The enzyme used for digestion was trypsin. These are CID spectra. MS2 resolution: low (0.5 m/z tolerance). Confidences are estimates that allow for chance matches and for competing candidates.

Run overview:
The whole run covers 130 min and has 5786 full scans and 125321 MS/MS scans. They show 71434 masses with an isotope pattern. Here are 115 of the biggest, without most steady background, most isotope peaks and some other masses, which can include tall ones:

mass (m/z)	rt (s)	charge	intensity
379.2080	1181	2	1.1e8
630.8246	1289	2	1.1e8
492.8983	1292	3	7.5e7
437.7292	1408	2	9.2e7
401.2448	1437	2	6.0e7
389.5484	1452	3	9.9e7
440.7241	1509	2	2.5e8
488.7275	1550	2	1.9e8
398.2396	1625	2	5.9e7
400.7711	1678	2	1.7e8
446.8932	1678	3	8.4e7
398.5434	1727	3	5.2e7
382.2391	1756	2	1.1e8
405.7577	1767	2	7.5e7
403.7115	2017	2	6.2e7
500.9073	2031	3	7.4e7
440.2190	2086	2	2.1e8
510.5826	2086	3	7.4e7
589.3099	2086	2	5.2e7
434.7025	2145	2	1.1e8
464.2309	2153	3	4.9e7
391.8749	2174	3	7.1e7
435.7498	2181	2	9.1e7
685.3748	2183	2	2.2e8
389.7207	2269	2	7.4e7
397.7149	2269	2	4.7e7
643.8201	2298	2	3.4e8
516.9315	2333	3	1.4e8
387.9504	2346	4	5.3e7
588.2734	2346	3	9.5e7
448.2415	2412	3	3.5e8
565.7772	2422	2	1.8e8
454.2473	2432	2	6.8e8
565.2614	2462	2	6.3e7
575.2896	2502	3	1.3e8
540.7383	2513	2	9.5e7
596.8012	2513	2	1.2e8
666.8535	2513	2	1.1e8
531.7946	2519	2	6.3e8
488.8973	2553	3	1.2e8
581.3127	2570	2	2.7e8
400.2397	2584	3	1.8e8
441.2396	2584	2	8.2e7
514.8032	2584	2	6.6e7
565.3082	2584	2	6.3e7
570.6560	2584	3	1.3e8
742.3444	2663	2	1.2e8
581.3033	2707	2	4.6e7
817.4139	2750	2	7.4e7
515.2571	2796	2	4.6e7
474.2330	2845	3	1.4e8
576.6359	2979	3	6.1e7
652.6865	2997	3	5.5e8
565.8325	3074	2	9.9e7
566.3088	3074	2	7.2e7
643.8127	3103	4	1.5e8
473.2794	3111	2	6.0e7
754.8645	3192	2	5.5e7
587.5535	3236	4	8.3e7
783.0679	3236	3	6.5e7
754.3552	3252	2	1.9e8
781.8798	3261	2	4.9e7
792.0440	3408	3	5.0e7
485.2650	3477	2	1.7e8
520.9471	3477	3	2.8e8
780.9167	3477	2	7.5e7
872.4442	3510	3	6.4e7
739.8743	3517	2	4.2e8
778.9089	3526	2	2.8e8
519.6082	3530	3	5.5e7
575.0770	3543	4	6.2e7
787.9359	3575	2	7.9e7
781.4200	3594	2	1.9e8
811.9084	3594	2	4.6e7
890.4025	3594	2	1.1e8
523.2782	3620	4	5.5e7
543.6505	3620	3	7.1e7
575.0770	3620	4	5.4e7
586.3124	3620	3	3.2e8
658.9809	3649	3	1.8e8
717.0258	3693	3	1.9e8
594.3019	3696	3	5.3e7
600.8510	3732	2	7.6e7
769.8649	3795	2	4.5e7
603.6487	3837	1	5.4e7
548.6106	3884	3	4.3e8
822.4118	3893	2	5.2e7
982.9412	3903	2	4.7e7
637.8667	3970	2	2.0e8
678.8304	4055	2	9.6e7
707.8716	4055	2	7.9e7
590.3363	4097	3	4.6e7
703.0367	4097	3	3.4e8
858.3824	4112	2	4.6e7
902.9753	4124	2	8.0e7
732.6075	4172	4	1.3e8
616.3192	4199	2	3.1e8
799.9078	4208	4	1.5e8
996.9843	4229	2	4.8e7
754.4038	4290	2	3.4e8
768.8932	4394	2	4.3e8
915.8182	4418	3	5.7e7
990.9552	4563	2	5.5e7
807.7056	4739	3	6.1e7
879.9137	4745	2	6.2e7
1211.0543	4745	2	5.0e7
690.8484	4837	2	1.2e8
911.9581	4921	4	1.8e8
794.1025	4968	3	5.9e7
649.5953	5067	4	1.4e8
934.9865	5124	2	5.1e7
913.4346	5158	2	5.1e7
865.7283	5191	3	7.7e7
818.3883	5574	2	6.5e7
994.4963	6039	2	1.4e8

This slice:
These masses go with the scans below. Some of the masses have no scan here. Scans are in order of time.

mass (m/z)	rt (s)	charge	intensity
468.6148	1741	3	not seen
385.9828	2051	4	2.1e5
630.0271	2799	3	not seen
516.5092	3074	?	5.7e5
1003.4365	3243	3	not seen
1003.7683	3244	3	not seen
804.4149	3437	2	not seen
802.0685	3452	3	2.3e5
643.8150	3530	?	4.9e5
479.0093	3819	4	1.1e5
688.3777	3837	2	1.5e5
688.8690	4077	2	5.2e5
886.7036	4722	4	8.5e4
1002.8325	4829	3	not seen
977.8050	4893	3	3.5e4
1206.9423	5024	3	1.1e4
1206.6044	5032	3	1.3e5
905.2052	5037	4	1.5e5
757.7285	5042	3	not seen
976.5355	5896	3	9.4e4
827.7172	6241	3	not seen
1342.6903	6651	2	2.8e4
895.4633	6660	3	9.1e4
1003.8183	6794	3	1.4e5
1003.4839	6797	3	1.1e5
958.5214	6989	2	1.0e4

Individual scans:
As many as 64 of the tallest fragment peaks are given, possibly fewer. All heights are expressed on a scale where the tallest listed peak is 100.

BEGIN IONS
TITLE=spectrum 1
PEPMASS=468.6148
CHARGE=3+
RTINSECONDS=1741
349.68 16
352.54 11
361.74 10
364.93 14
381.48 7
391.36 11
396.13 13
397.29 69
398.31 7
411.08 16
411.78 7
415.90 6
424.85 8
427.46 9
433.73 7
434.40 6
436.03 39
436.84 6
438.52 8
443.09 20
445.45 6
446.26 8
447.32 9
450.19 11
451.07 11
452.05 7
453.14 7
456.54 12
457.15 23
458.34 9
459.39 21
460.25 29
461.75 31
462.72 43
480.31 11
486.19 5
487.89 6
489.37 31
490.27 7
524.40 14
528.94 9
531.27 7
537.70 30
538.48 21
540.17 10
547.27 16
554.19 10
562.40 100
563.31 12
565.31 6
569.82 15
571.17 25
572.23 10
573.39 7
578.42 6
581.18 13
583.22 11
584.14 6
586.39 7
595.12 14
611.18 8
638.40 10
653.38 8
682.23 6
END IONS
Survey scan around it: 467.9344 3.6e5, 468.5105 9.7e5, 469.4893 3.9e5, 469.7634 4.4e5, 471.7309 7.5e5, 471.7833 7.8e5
Peptide: KEAPPAKVPEIPK
Certainty: very likely
Next best: -
Annotation:
ion	m/z
b(7)²⁺	361.74
precursor-H2O³⁺	462.72
y(4)	486.19
b(10)²⁺	524.40
y(5)	583.22
y(12)²⁺	638.40

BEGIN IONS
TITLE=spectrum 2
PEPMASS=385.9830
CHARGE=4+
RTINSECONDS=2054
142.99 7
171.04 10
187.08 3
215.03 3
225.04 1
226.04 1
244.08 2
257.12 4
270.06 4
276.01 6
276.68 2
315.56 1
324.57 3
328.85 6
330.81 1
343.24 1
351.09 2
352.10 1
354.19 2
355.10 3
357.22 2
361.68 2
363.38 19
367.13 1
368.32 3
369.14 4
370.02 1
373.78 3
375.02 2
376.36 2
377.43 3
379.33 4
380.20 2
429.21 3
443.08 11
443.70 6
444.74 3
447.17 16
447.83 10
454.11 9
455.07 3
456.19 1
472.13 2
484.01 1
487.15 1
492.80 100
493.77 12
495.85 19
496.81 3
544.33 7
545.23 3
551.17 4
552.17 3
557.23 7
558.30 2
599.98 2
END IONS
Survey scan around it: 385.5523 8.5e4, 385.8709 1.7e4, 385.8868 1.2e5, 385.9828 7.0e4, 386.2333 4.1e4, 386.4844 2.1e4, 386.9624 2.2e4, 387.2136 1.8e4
Peptide: KPEVPPPKVPEVPK
Certainty: near certain
Next best: -
Annotation:
ion	m/z
b(3)	355.10
y(10)³⁺	363.38
y(8)²⁺	447.17
b(4) or y(4)-H2O	454.11
y(9)²⁺	495.85
y(10)²⁺	544.33

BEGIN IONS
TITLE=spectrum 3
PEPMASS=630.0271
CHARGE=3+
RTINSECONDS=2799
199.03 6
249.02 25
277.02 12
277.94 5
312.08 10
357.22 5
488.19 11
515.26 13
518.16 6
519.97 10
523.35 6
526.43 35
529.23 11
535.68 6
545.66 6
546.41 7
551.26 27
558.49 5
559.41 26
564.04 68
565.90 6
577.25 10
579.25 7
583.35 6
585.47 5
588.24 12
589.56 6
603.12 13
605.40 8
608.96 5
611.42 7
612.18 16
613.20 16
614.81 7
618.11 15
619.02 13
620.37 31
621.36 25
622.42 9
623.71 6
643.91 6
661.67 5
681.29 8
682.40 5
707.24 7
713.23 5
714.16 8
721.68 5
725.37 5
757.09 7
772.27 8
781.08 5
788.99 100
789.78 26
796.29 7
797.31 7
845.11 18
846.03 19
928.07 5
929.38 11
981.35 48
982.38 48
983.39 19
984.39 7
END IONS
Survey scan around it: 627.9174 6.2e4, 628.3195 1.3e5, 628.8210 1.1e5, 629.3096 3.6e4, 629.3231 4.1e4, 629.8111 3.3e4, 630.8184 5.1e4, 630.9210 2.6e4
Peptide: unknown

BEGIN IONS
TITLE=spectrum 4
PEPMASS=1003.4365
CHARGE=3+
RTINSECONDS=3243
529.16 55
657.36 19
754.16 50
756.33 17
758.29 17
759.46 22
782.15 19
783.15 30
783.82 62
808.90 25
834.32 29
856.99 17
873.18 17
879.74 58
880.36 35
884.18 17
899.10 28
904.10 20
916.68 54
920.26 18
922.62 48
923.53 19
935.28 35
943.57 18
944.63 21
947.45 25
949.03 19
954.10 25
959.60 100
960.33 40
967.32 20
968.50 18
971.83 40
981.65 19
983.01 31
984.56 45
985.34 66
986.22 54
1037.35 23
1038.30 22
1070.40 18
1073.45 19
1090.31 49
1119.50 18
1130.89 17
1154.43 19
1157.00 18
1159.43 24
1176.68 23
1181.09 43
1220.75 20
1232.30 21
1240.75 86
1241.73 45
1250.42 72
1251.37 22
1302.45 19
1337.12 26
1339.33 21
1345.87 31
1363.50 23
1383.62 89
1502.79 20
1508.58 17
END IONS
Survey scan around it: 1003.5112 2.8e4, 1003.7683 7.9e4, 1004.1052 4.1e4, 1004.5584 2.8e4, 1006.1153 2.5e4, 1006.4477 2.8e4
Peptide: LEYGGQTWHEHC(cam)FLC(cam)SGC(cam)EQPLGSR
Certainty: near certain
Next best: -
Annotation:
ion	m/z
y(5)	529.16
y(6)	657.36
y(18)³⁺	754.16
y(13)²⁺	756.33
b(14)²⁺	879.74
y(23)³⁺	922.62
b(8)	935.28
y(17)²⁺	1037.35
y(10)	1090.31
y(18)²⁺	1130.89
b(19)²⁺	1176.68
y(19)²⁺	1181.09
b(20)²⁺	1240.75
y(11)	1250.42
y(11)+i	1251.37
y(22)²⁺	1302.45
b(22)²⁺	1345.87
y(12)	1363.50
y(23)²⁺	1383.62

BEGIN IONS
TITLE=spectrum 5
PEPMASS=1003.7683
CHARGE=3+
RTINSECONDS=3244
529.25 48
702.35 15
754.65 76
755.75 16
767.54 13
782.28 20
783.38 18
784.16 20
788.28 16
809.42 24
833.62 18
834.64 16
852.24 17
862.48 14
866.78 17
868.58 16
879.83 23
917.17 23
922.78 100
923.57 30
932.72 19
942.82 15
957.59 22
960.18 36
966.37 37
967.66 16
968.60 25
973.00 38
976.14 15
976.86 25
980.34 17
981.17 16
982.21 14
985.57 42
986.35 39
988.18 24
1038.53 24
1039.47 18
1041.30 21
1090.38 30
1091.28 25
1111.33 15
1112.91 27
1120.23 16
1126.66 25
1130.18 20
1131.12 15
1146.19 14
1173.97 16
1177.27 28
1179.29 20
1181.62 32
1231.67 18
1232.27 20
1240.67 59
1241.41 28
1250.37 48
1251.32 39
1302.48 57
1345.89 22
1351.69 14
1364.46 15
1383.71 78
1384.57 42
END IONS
Peptide: LEYGGQTWHEHC(cam)FLC(cam)SGC(cam)EQPLGSR as its M+1 isotope
Certainty: likely
Next best: -
Annotation:
ion	m/z
y(5)	529.25
y(22)³⁺	868.58
b(14)²⁺	879.83
y(23)³⁺	922.78
b(15)²⁺	960.18
y(10)	1090.38
y(10)+i	1091.28
b(20)²⁺	1240.67
y(11)	1250.37
y(11)+i	1251.32
y(22)²⁺	1302.48
y(23)²⁺	1383.71

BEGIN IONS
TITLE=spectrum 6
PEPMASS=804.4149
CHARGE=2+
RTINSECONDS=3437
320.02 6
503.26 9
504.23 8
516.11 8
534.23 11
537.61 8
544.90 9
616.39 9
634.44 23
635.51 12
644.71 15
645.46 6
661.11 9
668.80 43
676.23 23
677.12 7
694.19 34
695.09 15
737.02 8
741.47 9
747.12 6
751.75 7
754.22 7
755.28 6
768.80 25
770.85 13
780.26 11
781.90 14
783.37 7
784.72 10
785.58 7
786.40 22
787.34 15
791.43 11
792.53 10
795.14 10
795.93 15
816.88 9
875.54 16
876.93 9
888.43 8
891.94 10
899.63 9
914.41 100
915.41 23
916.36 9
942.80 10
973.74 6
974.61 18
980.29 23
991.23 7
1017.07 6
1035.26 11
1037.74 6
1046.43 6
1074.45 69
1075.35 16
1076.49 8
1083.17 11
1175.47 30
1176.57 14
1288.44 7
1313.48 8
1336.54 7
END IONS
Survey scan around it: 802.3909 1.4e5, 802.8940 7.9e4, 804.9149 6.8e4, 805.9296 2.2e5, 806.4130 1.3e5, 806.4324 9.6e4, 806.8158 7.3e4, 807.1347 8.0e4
Peptide: GYVLTC(cam)PSNLGTGLR
Certainty: near certain
Next best: -
Annotation:
ion	m/z
b(3)	320.02
y(5)	503.26
b(5)-H2O	516.11
b(5)	534.23
y(10)²⁺	537.61
y(6)	616.39
y(12)²⁺	644.71
b(6)-H2O	676.23
b(6)-H2O+i	677.12
b(6)	694.19
b(6)+i	695.09
b(7)	791.43
precursor-H2O²⁺	795.14
y(9)	914.41
y(9)+i	915.41
y(10)	1074.45
y(10)+i	1075.35
y(11)	1175.47
y(11)+i	1176.57

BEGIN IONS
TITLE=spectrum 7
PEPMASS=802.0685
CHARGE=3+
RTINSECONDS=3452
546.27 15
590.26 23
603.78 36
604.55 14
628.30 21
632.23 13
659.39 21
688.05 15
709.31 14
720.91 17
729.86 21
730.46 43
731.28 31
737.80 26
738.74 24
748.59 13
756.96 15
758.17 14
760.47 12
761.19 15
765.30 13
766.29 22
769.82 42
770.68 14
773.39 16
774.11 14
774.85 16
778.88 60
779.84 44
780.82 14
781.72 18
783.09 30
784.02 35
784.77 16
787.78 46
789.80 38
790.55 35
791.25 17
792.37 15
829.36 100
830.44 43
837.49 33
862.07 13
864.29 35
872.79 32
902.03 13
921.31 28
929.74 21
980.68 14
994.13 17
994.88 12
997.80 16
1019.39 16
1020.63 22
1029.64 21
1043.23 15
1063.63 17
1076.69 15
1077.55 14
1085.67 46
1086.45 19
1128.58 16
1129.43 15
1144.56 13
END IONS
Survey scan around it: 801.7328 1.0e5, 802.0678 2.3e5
Peptide: QQNSHGGFSSTQDTVVALQALSK as its M+1 isotope
Certainty: very likely
Next best: -
Annotation:
ion	m/z
y(5)	546.27
y(6)	659.39
b(7)	709.31
y(7)	730.46
b(15)²⁺	787.78
y(8)	829.36
y(8)+i	830.44
b(16)²⁺	837.49
b(17)²⁺	872.79
b(18)²⁺	929.74
y(10)	1029.64
b(21)²⁺	1085.67
y(11)	1144.56

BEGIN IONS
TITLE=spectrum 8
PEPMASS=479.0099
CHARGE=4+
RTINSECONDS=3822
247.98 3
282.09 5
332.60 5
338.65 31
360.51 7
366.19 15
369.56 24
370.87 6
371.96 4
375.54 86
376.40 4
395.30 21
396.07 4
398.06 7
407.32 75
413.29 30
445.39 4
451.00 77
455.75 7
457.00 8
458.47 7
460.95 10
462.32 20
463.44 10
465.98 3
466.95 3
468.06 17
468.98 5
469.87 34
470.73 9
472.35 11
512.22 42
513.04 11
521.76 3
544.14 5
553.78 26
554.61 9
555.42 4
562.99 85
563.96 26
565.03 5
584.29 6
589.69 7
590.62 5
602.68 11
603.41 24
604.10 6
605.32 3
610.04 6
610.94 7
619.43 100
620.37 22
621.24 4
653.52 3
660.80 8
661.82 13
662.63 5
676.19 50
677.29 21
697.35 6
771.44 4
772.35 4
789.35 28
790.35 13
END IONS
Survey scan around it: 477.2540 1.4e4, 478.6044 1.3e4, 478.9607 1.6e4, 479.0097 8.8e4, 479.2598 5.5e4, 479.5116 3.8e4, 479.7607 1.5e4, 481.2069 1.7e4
Peptide: KNGGLGHMN(deam)ITLLSDITK
Certainty: likely
Next best: KN(deam)GGLGHMNITLLSDITK (long shot)
Positional isomers that this scan does not fully resolve.
Annotation for the first candidate:
ion	m/z
y(2)	247.98
y(6)²⁺	338.65
b(11)³⁺	375.54
y(7)²⁺	395.30
b(12)³⁺	413.29
b(13)³⁺	451.00
b(5)	469.87
b(5)+i	470.73
b(10)²⁺	512.22
b(11)-H2O²⁺	553.78
y(5)	562.99
y(5)+i	563.96
b(12)²⁺	619.43
y(6)	676.19
y(6)+i	677.29
y(7)	789.35
y(7)+i	790.35

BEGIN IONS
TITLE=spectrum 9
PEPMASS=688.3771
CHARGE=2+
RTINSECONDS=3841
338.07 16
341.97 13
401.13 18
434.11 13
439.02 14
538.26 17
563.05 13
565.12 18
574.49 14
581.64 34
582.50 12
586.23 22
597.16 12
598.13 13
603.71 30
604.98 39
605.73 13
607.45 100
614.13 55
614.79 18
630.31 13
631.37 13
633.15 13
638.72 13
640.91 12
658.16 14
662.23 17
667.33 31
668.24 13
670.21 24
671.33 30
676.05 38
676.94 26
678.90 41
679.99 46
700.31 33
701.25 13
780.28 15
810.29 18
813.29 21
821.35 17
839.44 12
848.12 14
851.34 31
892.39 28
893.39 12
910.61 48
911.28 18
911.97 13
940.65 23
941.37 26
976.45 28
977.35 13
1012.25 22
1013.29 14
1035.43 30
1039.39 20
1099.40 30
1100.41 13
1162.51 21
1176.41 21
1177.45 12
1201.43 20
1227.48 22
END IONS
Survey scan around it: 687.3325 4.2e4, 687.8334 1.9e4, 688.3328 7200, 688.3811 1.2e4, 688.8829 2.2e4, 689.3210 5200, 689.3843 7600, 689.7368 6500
Peptide: VNWYLNGQLIR
Certainty: near certain
Next best: -
Annotation:
ion	m/z
y(3)	401.13
b(4)	563.05
y(9)²⁺	581.64
y(5)	586.23
y(10)²⁺	638.72
b(5)-H2O	658.16
precursor-H2O²⁺	678.90
y(6)	700.31
y(6)+i	701.25
y(7)	813.29
y(8)	976.45
y(8)+i	977.35
y(9)	1162.51
b(10)	1201.43

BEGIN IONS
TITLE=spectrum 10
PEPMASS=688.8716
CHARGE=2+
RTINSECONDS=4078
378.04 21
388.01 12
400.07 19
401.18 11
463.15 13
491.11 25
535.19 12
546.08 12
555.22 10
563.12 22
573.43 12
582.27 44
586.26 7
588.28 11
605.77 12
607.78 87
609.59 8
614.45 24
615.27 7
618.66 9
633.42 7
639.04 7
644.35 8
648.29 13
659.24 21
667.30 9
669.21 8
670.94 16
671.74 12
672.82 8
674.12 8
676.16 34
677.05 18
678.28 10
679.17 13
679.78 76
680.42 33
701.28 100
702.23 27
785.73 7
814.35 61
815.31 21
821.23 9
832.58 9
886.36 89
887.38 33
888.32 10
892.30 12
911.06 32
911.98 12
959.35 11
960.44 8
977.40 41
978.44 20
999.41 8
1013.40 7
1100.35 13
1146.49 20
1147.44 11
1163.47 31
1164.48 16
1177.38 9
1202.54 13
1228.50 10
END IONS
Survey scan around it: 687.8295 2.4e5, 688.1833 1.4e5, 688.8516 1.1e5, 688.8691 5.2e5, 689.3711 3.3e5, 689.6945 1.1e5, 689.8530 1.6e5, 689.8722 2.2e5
Compared with scan 9, this peptide measures about 0.99 Da heavier. Recurring here: scan 9's b(4), y(3) and y(5).
Peptide: VNWYLN(deam)GQLIR
Certainty: near certain
Next best: -
Annotation:
ion	m/z
b(3)	400.07
y(3)	401.18
a(4)	535.19
b(4)-NH3	546.08
b(4)	563.12
y(9)²⁺	582.27
y(5)	586.26
b(5)-NH3	659.24
b(5)	676.16
b(5)+i	677.05
precursor-H2O²⁺	679.78
y(6)	701.28
y(6)+i	702.23
y(7)	814.35
y(7)+i	815.31
b(8)-NH3	959.35
y(8)	977.40
y(8)+i	978.44
y(9)-NH3	1146.49
y(9)-NH3+i	1147.44
y(9)	1163.47
y(9)+i	1164.48
b(10)	1202.54

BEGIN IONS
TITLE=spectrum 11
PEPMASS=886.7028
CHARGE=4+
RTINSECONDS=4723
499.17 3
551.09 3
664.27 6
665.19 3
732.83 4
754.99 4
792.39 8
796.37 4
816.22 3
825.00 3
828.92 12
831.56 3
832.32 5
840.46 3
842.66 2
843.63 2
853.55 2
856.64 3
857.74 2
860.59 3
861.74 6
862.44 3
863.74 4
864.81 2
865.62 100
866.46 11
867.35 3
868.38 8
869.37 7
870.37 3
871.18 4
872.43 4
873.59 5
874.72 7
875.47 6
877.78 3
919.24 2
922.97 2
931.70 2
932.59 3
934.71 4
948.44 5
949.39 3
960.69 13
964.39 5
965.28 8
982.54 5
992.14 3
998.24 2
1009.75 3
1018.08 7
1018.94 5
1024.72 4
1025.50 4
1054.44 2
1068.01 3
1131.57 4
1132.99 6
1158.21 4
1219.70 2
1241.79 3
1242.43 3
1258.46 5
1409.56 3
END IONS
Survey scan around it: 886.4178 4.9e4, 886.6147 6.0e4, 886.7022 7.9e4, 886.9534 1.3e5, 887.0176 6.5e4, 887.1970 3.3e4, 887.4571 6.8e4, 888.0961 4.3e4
Peptide: QSKPVTTPEEIAQVATISAN(deam)GDKDIGNIISDAMK as its M+1 isotope
Certainty: very likely
Next best: -
Annotation:
ion	m/z
y(6)	664.27
y(6)+i	665.19
b(25)³⁺	865.62
y(9)	948.44
y(9)+i	949.39
b(28)³⁺	960.69
y(19)²⁺	982.54
y(20)²⁺	1018.08
y(22)²⁺	1131.57

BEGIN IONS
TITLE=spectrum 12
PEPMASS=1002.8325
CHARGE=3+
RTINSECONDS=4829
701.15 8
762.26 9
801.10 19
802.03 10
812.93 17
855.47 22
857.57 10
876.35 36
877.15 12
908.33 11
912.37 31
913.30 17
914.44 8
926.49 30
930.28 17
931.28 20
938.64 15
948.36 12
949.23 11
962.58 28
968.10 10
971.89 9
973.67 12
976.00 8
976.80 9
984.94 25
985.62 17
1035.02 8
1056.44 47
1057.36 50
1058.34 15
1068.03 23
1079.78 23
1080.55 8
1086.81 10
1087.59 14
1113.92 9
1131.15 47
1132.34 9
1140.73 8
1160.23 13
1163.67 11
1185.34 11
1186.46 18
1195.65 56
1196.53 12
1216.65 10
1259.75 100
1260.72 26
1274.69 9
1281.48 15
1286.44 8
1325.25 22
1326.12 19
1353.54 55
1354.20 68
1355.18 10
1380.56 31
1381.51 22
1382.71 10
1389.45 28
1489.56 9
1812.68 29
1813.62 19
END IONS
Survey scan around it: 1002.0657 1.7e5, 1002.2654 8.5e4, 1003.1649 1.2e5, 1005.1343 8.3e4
Peptide: NDAGMQECYATLSVLEPAAIVEKPESIK
Certainty: near certain
Next best: -
Annotation:
ion	m/z
y(16)²⁺	855.47
y(17)²⁺ or b(17)²⁺	912.37
y(26)³⁺	926.49
b(18)-H2O²⁺	938.64
y(18)²⁺	962.58
y(20)²⁺	1079.78
y(21)²⁺	1131.15
y(22)²⁺	1195.65
y(23)²⁺	1259.75
y(24)²⁺	1325.25
y(25)²⁺	1353.54
y(26)²⁺	1389.45

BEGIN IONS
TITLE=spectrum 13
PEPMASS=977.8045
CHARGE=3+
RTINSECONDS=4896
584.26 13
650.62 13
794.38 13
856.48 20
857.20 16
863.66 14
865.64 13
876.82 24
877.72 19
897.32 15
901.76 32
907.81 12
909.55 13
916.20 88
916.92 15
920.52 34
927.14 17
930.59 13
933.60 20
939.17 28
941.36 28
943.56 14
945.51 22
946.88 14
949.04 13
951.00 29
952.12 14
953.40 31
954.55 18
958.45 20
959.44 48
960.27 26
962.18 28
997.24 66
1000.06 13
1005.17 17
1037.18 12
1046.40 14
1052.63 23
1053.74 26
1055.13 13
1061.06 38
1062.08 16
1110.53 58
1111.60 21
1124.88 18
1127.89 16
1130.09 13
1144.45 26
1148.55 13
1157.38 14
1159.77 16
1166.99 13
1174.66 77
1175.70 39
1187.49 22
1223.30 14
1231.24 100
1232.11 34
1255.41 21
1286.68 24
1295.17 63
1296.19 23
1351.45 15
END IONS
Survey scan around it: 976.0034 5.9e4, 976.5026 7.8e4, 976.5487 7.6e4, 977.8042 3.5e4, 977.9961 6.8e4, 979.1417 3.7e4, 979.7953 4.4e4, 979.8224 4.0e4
Peptide: NDLQLQVQSEADSLADAEERCDQLIK
Certainty: very likely
Next best: -
Annotation:
ion	m/z
b(5)	584.26
b(7)-NH3	794.38
y(24)³⁺	901.76
y(17)²⁺	953.40
y(18)²⁺	997.24
y(19)²⁺	1061.06
y(20)²⁺	1110.53
y(21)²⁺	1174.66
y(22)²⁺	1231.24
y(23)²⁺	1295.17

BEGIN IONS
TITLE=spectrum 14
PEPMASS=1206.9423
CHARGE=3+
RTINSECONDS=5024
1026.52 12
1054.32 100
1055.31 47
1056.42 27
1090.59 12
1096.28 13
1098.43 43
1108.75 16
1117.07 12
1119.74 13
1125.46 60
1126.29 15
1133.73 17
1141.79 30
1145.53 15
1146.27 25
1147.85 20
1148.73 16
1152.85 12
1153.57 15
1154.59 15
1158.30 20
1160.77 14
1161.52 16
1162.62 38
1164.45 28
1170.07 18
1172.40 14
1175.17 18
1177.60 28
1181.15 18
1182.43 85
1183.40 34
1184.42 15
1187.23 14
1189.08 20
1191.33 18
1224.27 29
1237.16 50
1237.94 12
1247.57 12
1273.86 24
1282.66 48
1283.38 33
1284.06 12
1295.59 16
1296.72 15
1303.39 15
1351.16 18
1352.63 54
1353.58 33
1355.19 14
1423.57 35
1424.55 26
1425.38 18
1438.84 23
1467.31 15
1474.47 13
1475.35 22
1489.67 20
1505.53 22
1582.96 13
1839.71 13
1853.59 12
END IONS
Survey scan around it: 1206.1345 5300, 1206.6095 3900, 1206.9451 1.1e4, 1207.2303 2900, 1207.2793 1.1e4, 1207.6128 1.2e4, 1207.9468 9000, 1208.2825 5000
Peptide: ISNLKENTLYQFQVSAMNIAGLGAPSTVSEC(cam)FK as its M+1 isotope
Certainty: likely
Next best: ISN(deam)LKENTLYQFQVSAMNIAGLGAPSTVSEC(cam)FK (long shot); ISNLKEN(deam)TLYQFQVSAMNIAGLGAPSTVSEC(cam)FK (long shot)
Annotation for the first candidate:
ion	m/z
y(9)	1054.32
y(9)+i	1055.31
b(19)²⁺	1098.43
y(10)	1125.46
y(10)+i	1126.29
b(20)²⁺	1133.73
y(11)-H2O	1164.45
y(11)	1182.43
y(11)+i	1183.40
b(23)²⁺	1247.57
b(24)²⁺	1282.66
y(12)	1295.59
y(12)+i	1296.72
y(13)	1352.63
y(13)+i	1353.58
y(14)	1423.57
y(14)+i	1424.55
y(27)²⁺	1467.31
b(30)²⁺	1582.96

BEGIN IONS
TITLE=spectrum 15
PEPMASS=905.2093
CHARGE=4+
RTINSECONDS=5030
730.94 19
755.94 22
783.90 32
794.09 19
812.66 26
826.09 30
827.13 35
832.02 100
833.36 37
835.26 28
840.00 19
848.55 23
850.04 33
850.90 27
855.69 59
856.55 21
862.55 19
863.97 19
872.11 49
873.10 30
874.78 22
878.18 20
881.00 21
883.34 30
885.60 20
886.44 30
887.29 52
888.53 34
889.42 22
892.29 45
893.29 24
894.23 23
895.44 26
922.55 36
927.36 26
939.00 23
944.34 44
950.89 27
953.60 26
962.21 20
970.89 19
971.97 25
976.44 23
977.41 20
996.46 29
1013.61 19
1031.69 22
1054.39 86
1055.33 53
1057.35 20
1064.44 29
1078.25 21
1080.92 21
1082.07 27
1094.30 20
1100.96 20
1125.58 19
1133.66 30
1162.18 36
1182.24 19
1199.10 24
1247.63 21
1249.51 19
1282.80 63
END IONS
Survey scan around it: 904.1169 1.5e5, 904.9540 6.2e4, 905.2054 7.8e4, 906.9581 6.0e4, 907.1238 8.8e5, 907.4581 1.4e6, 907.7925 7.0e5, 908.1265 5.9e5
Peptide: ISNLKENTLYQFQVSAMNIAGLGAPSTVSEC(cam)FK
Certainty: very likely
Next best: -
Annotation:
ion	m/z
y(16)²⁺	826.09
b(14)²⁺	840.00
b(9)	1013.61
y(9)	1054.39
y(9)+i	1055.33
y(10)	1125.58
b(20)²⁺	1133.66
b(21)²⁺	1162.18
b(24)²⁺	1282.80

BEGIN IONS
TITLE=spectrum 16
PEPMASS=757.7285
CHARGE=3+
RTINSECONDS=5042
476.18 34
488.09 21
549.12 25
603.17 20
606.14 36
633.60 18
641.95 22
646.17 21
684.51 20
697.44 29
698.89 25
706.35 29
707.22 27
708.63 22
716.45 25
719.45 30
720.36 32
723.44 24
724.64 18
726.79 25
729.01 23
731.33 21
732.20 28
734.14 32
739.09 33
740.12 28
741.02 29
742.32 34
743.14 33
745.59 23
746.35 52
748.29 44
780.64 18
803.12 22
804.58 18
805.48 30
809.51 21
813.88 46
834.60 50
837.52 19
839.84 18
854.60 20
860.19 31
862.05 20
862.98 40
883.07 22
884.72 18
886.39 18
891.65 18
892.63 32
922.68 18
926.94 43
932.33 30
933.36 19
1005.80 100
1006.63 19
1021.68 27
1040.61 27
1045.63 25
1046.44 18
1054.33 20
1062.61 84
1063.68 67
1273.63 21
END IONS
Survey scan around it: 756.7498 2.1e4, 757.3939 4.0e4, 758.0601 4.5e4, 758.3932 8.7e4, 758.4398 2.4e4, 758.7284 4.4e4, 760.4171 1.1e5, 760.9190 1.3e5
Peptide: KTPMGIILDALEQQEDNINK as its M+1 isotope
Certainty: very likely
Next best: -
Annotation:
ion	m/z
y(4)	488.09
y(5)	603.17
b(12)²⁺	641.95
y(12)²⁺	708.63
y(6)	732.20
b(15)²⁺	834.60
y(7)	860.19
b(16)²⁺	891.65
b(18)²⁺	1005.80
b(10)	1040.61
b(19)²⁺	1062.61

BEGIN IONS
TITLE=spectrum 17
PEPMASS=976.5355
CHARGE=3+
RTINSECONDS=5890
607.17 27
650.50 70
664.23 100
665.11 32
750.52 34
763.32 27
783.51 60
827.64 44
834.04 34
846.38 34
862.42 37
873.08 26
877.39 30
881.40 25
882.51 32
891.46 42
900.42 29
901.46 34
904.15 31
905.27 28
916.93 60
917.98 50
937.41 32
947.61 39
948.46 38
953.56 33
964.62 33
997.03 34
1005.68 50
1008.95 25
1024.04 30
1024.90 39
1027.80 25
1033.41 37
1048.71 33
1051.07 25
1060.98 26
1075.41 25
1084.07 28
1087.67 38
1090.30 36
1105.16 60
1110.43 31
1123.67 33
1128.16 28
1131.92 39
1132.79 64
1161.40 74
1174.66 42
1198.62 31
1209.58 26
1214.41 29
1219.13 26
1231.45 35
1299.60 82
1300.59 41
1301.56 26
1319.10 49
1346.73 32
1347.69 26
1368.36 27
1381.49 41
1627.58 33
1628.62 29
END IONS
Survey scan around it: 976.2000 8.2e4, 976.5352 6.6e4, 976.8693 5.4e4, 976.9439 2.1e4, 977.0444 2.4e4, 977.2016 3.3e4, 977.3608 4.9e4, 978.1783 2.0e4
Peptide: LQDVFN(deam)TVGADIIQLPQIVVVGTQSSGK
Certainty: long shot
Next best: LQDVFNTVGADIIQLPQIVVVGTQSSGK as its M+1 isotope (long shot); LQ(deam)DVFNTVGADIIQLPQIVVVGTQSSGK (long shot)
Annotation for the first candidate:
ion	m/z
y(6)	607.17
y(7)	664.23
y(7)+i	665.11
y(8)	763.32
y(16)²⁺	827.64
y(9)	862.42
b(8)-H2O	900.42
y(20)²⁺	1005.68
b(19)²⁺	1033.41
b(21)-H2O²⁺	1123.67
b(21)²⁺	1132.79
b(11)	1161.40
y(13)	1299.60
y(13)+i	1300.59
b(25)²⁺	1319.10

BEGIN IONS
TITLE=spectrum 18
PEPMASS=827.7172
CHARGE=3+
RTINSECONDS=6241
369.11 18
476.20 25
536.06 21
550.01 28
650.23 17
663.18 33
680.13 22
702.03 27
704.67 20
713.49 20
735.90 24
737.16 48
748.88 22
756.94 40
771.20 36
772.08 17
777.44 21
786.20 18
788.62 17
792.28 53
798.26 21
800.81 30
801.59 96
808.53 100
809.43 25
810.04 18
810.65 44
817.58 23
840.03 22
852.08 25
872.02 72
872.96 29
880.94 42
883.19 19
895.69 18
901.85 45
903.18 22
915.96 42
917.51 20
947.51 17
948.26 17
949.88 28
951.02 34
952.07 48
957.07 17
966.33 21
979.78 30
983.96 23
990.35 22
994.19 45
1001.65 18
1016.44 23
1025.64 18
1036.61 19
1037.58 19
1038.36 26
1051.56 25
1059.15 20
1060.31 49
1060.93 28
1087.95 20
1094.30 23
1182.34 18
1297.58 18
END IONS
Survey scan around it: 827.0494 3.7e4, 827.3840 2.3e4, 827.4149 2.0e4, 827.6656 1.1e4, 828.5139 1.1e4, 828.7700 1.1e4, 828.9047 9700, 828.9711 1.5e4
Peptide: FDVEFVDEGSTSMDLFEAWKK as its M+1 isotope
Certainty: toss-up
Next best: -
Annotation:
ion	m/z
b(6)	737.16
b(14)-H2O²⁺	771.20
y(6)	808.53
y(6)+i	809.43
y(8)	1036.61
b(9)	1038.36
y(18)²⁺	1060.31

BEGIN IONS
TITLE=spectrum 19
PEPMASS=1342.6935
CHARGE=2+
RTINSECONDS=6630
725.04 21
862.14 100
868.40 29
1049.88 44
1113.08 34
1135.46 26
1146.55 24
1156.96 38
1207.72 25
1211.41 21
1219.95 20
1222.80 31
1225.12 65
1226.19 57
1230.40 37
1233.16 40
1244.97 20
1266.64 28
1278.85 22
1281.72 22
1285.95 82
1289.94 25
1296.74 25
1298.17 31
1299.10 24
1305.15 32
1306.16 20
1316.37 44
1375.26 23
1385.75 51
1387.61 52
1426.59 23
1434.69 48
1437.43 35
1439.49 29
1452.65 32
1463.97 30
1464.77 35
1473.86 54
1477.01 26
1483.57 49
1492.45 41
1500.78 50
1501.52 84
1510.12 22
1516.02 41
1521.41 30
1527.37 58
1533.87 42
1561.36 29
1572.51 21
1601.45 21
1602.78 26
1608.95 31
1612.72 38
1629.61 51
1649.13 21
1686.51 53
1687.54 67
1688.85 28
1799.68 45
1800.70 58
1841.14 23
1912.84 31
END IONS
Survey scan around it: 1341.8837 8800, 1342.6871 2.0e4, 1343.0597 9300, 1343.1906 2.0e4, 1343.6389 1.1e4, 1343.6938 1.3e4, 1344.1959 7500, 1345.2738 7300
Peptide: FNIQGLVIIGGFEAYTGGLELMEGR
Certainty: very likely
Next best: -
Annotation:
ion	m/z
b(8)-NH3	868.40
y(22)-H2O²⁺	1146.55
y(14)	1572.51
y(15)	1629.61
y(16)	1686.51
y(16)+i	1687.54
y(17)	1799.68
y(17)+i	1800.70
y(18)	1912.84

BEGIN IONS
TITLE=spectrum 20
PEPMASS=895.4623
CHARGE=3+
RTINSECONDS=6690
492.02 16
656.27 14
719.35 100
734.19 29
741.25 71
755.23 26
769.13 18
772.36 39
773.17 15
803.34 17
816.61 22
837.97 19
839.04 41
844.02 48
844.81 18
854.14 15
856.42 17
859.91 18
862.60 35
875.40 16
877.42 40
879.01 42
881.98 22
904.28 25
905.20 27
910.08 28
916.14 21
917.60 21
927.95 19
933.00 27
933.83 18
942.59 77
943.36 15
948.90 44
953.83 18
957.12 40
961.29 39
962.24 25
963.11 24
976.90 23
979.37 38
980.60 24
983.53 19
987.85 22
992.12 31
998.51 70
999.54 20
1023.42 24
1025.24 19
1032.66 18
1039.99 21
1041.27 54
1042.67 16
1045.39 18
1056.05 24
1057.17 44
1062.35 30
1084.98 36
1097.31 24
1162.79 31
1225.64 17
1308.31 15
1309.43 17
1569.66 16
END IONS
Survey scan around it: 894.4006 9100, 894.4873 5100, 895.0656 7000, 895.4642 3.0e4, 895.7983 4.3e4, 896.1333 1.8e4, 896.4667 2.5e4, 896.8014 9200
Peptide: FNIQGLVIIGGFEAYTGGLELMEGR
Certainty: very likely
Next best: -
Annotation:
ion	m/z
y(4)	492.02
b(6)-NH3	656.27
y(6)	734.19
b(7)-NH3	755.23
b(7)	772.36
b(7)+i	773.17
y(16)²⁺	844.02
b(16)²⁺	862.60
b(17)-H2O²⁺	881.98
y(8)	904.28
y(18)²⁺	957.12
y(9)	961.29
y(9)+i	962.24
b(9)	998.51
b(9)+i	999.54
y(10)-NH3	1045.39
y(10)	1062.35
b(22)²⁺	1162.79

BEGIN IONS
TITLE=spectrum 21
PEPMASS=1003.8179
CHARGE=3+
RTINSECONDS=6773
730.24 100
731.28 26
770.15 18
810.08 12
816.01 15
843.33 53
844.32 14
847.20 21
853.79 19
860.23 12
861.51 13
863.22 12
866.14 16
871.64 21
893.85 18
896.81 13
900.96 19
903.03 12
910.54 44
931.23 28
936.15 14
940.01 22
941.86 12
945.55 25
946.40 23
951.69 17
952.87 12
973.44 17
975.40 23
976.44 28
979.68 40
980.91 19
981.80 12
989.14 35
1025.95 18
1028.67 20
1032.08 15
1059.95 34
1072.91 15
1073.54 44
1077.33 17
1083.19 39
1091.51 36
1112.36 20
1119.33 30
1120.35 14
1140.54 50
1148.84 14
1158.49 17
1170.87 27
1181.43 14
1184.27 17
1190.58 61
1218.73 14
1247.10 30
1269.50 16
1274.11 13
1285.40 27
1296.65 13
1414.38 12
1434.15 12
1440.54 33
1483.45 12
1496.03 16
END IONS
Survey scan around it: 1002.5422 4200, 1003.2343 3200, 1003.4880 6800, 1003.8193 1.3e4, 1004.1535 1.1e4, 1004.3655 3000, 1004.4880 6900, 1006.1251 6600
Peptide: DNNPVVMLENELMYGVAFELPAEAQSK as its M+1 isotope
Certainty: toss-up
Next best: DNNPVVMLEN(deam)ELMYGVAFELPAEAQSK (long shot)
The extra dalton could be deamidation or an isotope peak.
Annotation for the first candidate:
ion	m/z
y(7)	730.24
y(7)+i	731.28
b(7)	770.15
y(8)	843.33
y(8)+i	844.32
b(15)²⁺	860.23
y(17)²⁺	941.86
b(17)²⁺	945.55
b(19)²⁺	1083.19
y(10)	1119.33
y(10)+i	1120.35
b(20)²⁺	1140.54
y(11)	1190.58

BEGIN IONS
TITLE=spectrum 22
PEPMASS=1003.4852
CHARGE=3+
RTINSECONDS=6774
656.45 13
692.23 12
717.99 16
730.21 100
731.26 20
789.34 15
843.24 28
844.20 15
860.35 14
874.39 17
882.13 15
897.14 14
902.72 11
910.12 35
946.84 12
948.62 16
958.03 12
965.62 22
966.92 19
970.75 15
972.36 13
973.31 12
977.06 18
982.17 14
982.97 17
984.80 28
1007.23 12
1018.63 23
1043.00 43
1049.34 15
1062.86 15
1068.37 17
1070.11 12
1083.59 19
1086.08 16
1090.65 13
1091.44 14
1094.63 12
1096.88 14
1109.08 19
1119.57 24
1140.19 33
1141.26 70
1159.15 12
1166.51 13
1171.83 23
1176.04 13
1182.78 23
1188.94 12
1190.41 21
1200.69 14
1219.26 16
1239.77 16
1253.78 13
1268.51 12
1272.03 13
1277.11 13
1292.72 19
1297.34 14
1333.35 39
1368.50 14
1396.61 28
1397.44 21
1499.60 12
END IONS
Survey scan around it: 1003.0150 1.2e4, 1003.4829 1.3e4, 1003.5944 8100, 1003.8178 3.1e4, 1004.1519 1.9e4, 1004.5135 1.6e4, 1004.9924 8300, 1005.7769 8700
Peptide: DNNPVVMLENELMYGVAFELPAEAQSK
Certainty: very likely
Next best: -
Annotation:
ion	m/z
y(7)	730.21
y(7)+i	731.26
y(8)	843.24
y(8)+i	844.20
b(15)²⁺	860.35
b(16)²⁺	910.12
y(9)	972.36
b(19)²⁺	1083.59
y(10)	1119.57
b(20)²⁺	1140.19
y(11)	1190.41
y(24)²⁺	1333.35
b(12)	1368.50
b(13)	1499.60

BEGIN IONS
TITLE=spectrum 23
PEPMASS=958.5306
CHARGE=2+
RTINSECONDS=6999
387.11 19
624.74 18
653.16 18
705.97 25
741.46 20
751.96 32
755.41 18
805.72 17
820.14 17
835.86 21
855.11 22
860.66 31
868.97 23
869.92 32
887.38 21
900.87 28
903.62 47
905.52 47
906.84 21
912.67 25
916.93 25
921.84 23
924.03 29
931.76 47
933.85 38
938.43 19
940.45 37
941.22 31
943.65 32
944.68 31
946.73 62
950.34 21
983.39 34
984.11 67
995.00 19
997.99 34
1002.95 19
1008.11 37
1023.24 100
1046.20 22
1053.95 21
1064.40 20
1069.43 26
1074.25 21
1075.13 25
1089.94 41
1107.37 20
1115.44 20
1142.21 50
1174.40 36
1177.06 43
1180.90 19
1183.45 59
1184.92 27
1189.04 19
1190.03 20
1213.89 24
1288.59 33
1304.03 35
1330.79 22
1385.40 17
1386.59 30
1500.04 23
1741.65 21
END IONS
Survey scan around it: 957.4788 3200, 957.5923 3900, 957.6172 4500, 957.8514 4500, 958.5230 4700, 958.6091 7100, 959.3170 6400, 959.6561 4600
Peptide: unknown

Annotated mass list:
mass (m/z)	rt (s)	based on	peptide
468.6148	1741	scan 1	KEAPPAKVPEIPK
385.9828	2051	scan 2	KPEVPPPKVPEVPK
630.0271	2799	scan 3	unknown
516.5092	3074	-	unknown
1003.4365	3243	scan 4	LEYGGQTWHEHC(cam)FLC(cam)SGC(cam)EQPLGSR
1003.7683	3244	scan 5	LEYGGQTWHEHC(cam)FLC(cam)SGC(cam)EQPLGSR as its M+1 isotope (uncertain)
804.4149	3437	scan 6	GYVLTC(cam)PSNLGTGLR
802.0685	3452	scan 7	QQNSHGGFSSTQDTVVALQALSK as its M+1 isotope
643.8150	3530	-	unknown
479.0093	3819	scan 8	KNGGLGHMN(deam)ITLLSDITK (site uncertain)
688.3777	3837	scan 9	VNWYLNGQLIR
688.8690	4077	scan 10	VNWYLN(deam)GQLIR
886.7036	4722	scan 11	QSKPVTTPEEIAQVATISAN(deam)GDKDIGNIISDAMK as its M+1 isotope
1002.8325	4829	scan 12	NDAGMQECYATLSVLEPAAIVEKPESIK
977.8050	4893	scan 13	NDLQLQVQSEADSLADAEERCDQLIK
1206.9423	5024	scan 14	ISNLKENTLYQFQVSAMNIAGLGAPSTVSEC(cam)FK as its M+1 isotope (uncertain)
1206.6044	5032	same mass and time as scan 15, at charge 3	ISNLKENTLYQFQVSAMNIAGLGAPSTVSEC(cam)FK
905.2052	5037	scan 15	ISNLKENTLYQFQVSAMNIAGLGAPSTVSEC(cam)FK
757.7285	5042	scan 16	KTPMGIILDALEQQEDNINK as its M+1 isotope
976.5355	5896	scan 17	LQDVFN(deam)TVGADIIQLPQIVVVGTQSSGK (modification uncertain)
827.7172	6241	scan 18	FDVEFVDEGSTSMDLFEAWKK as its M+1 isotope (only a guess)
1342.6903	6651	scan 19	FNIQGLVIIGGFEAYTGGLELMEGR
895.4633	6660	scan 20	FNIQGLVIIGGFEAYTGGLELMEGR
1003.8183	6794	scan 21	DNNPVVMLENELMYGVAFELPAEAQSK as its M+1 isotope (uncertain)
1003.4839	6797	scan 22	DNNPVVMLENELMYGVAFELPAEAQSK
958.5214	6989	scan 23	unknown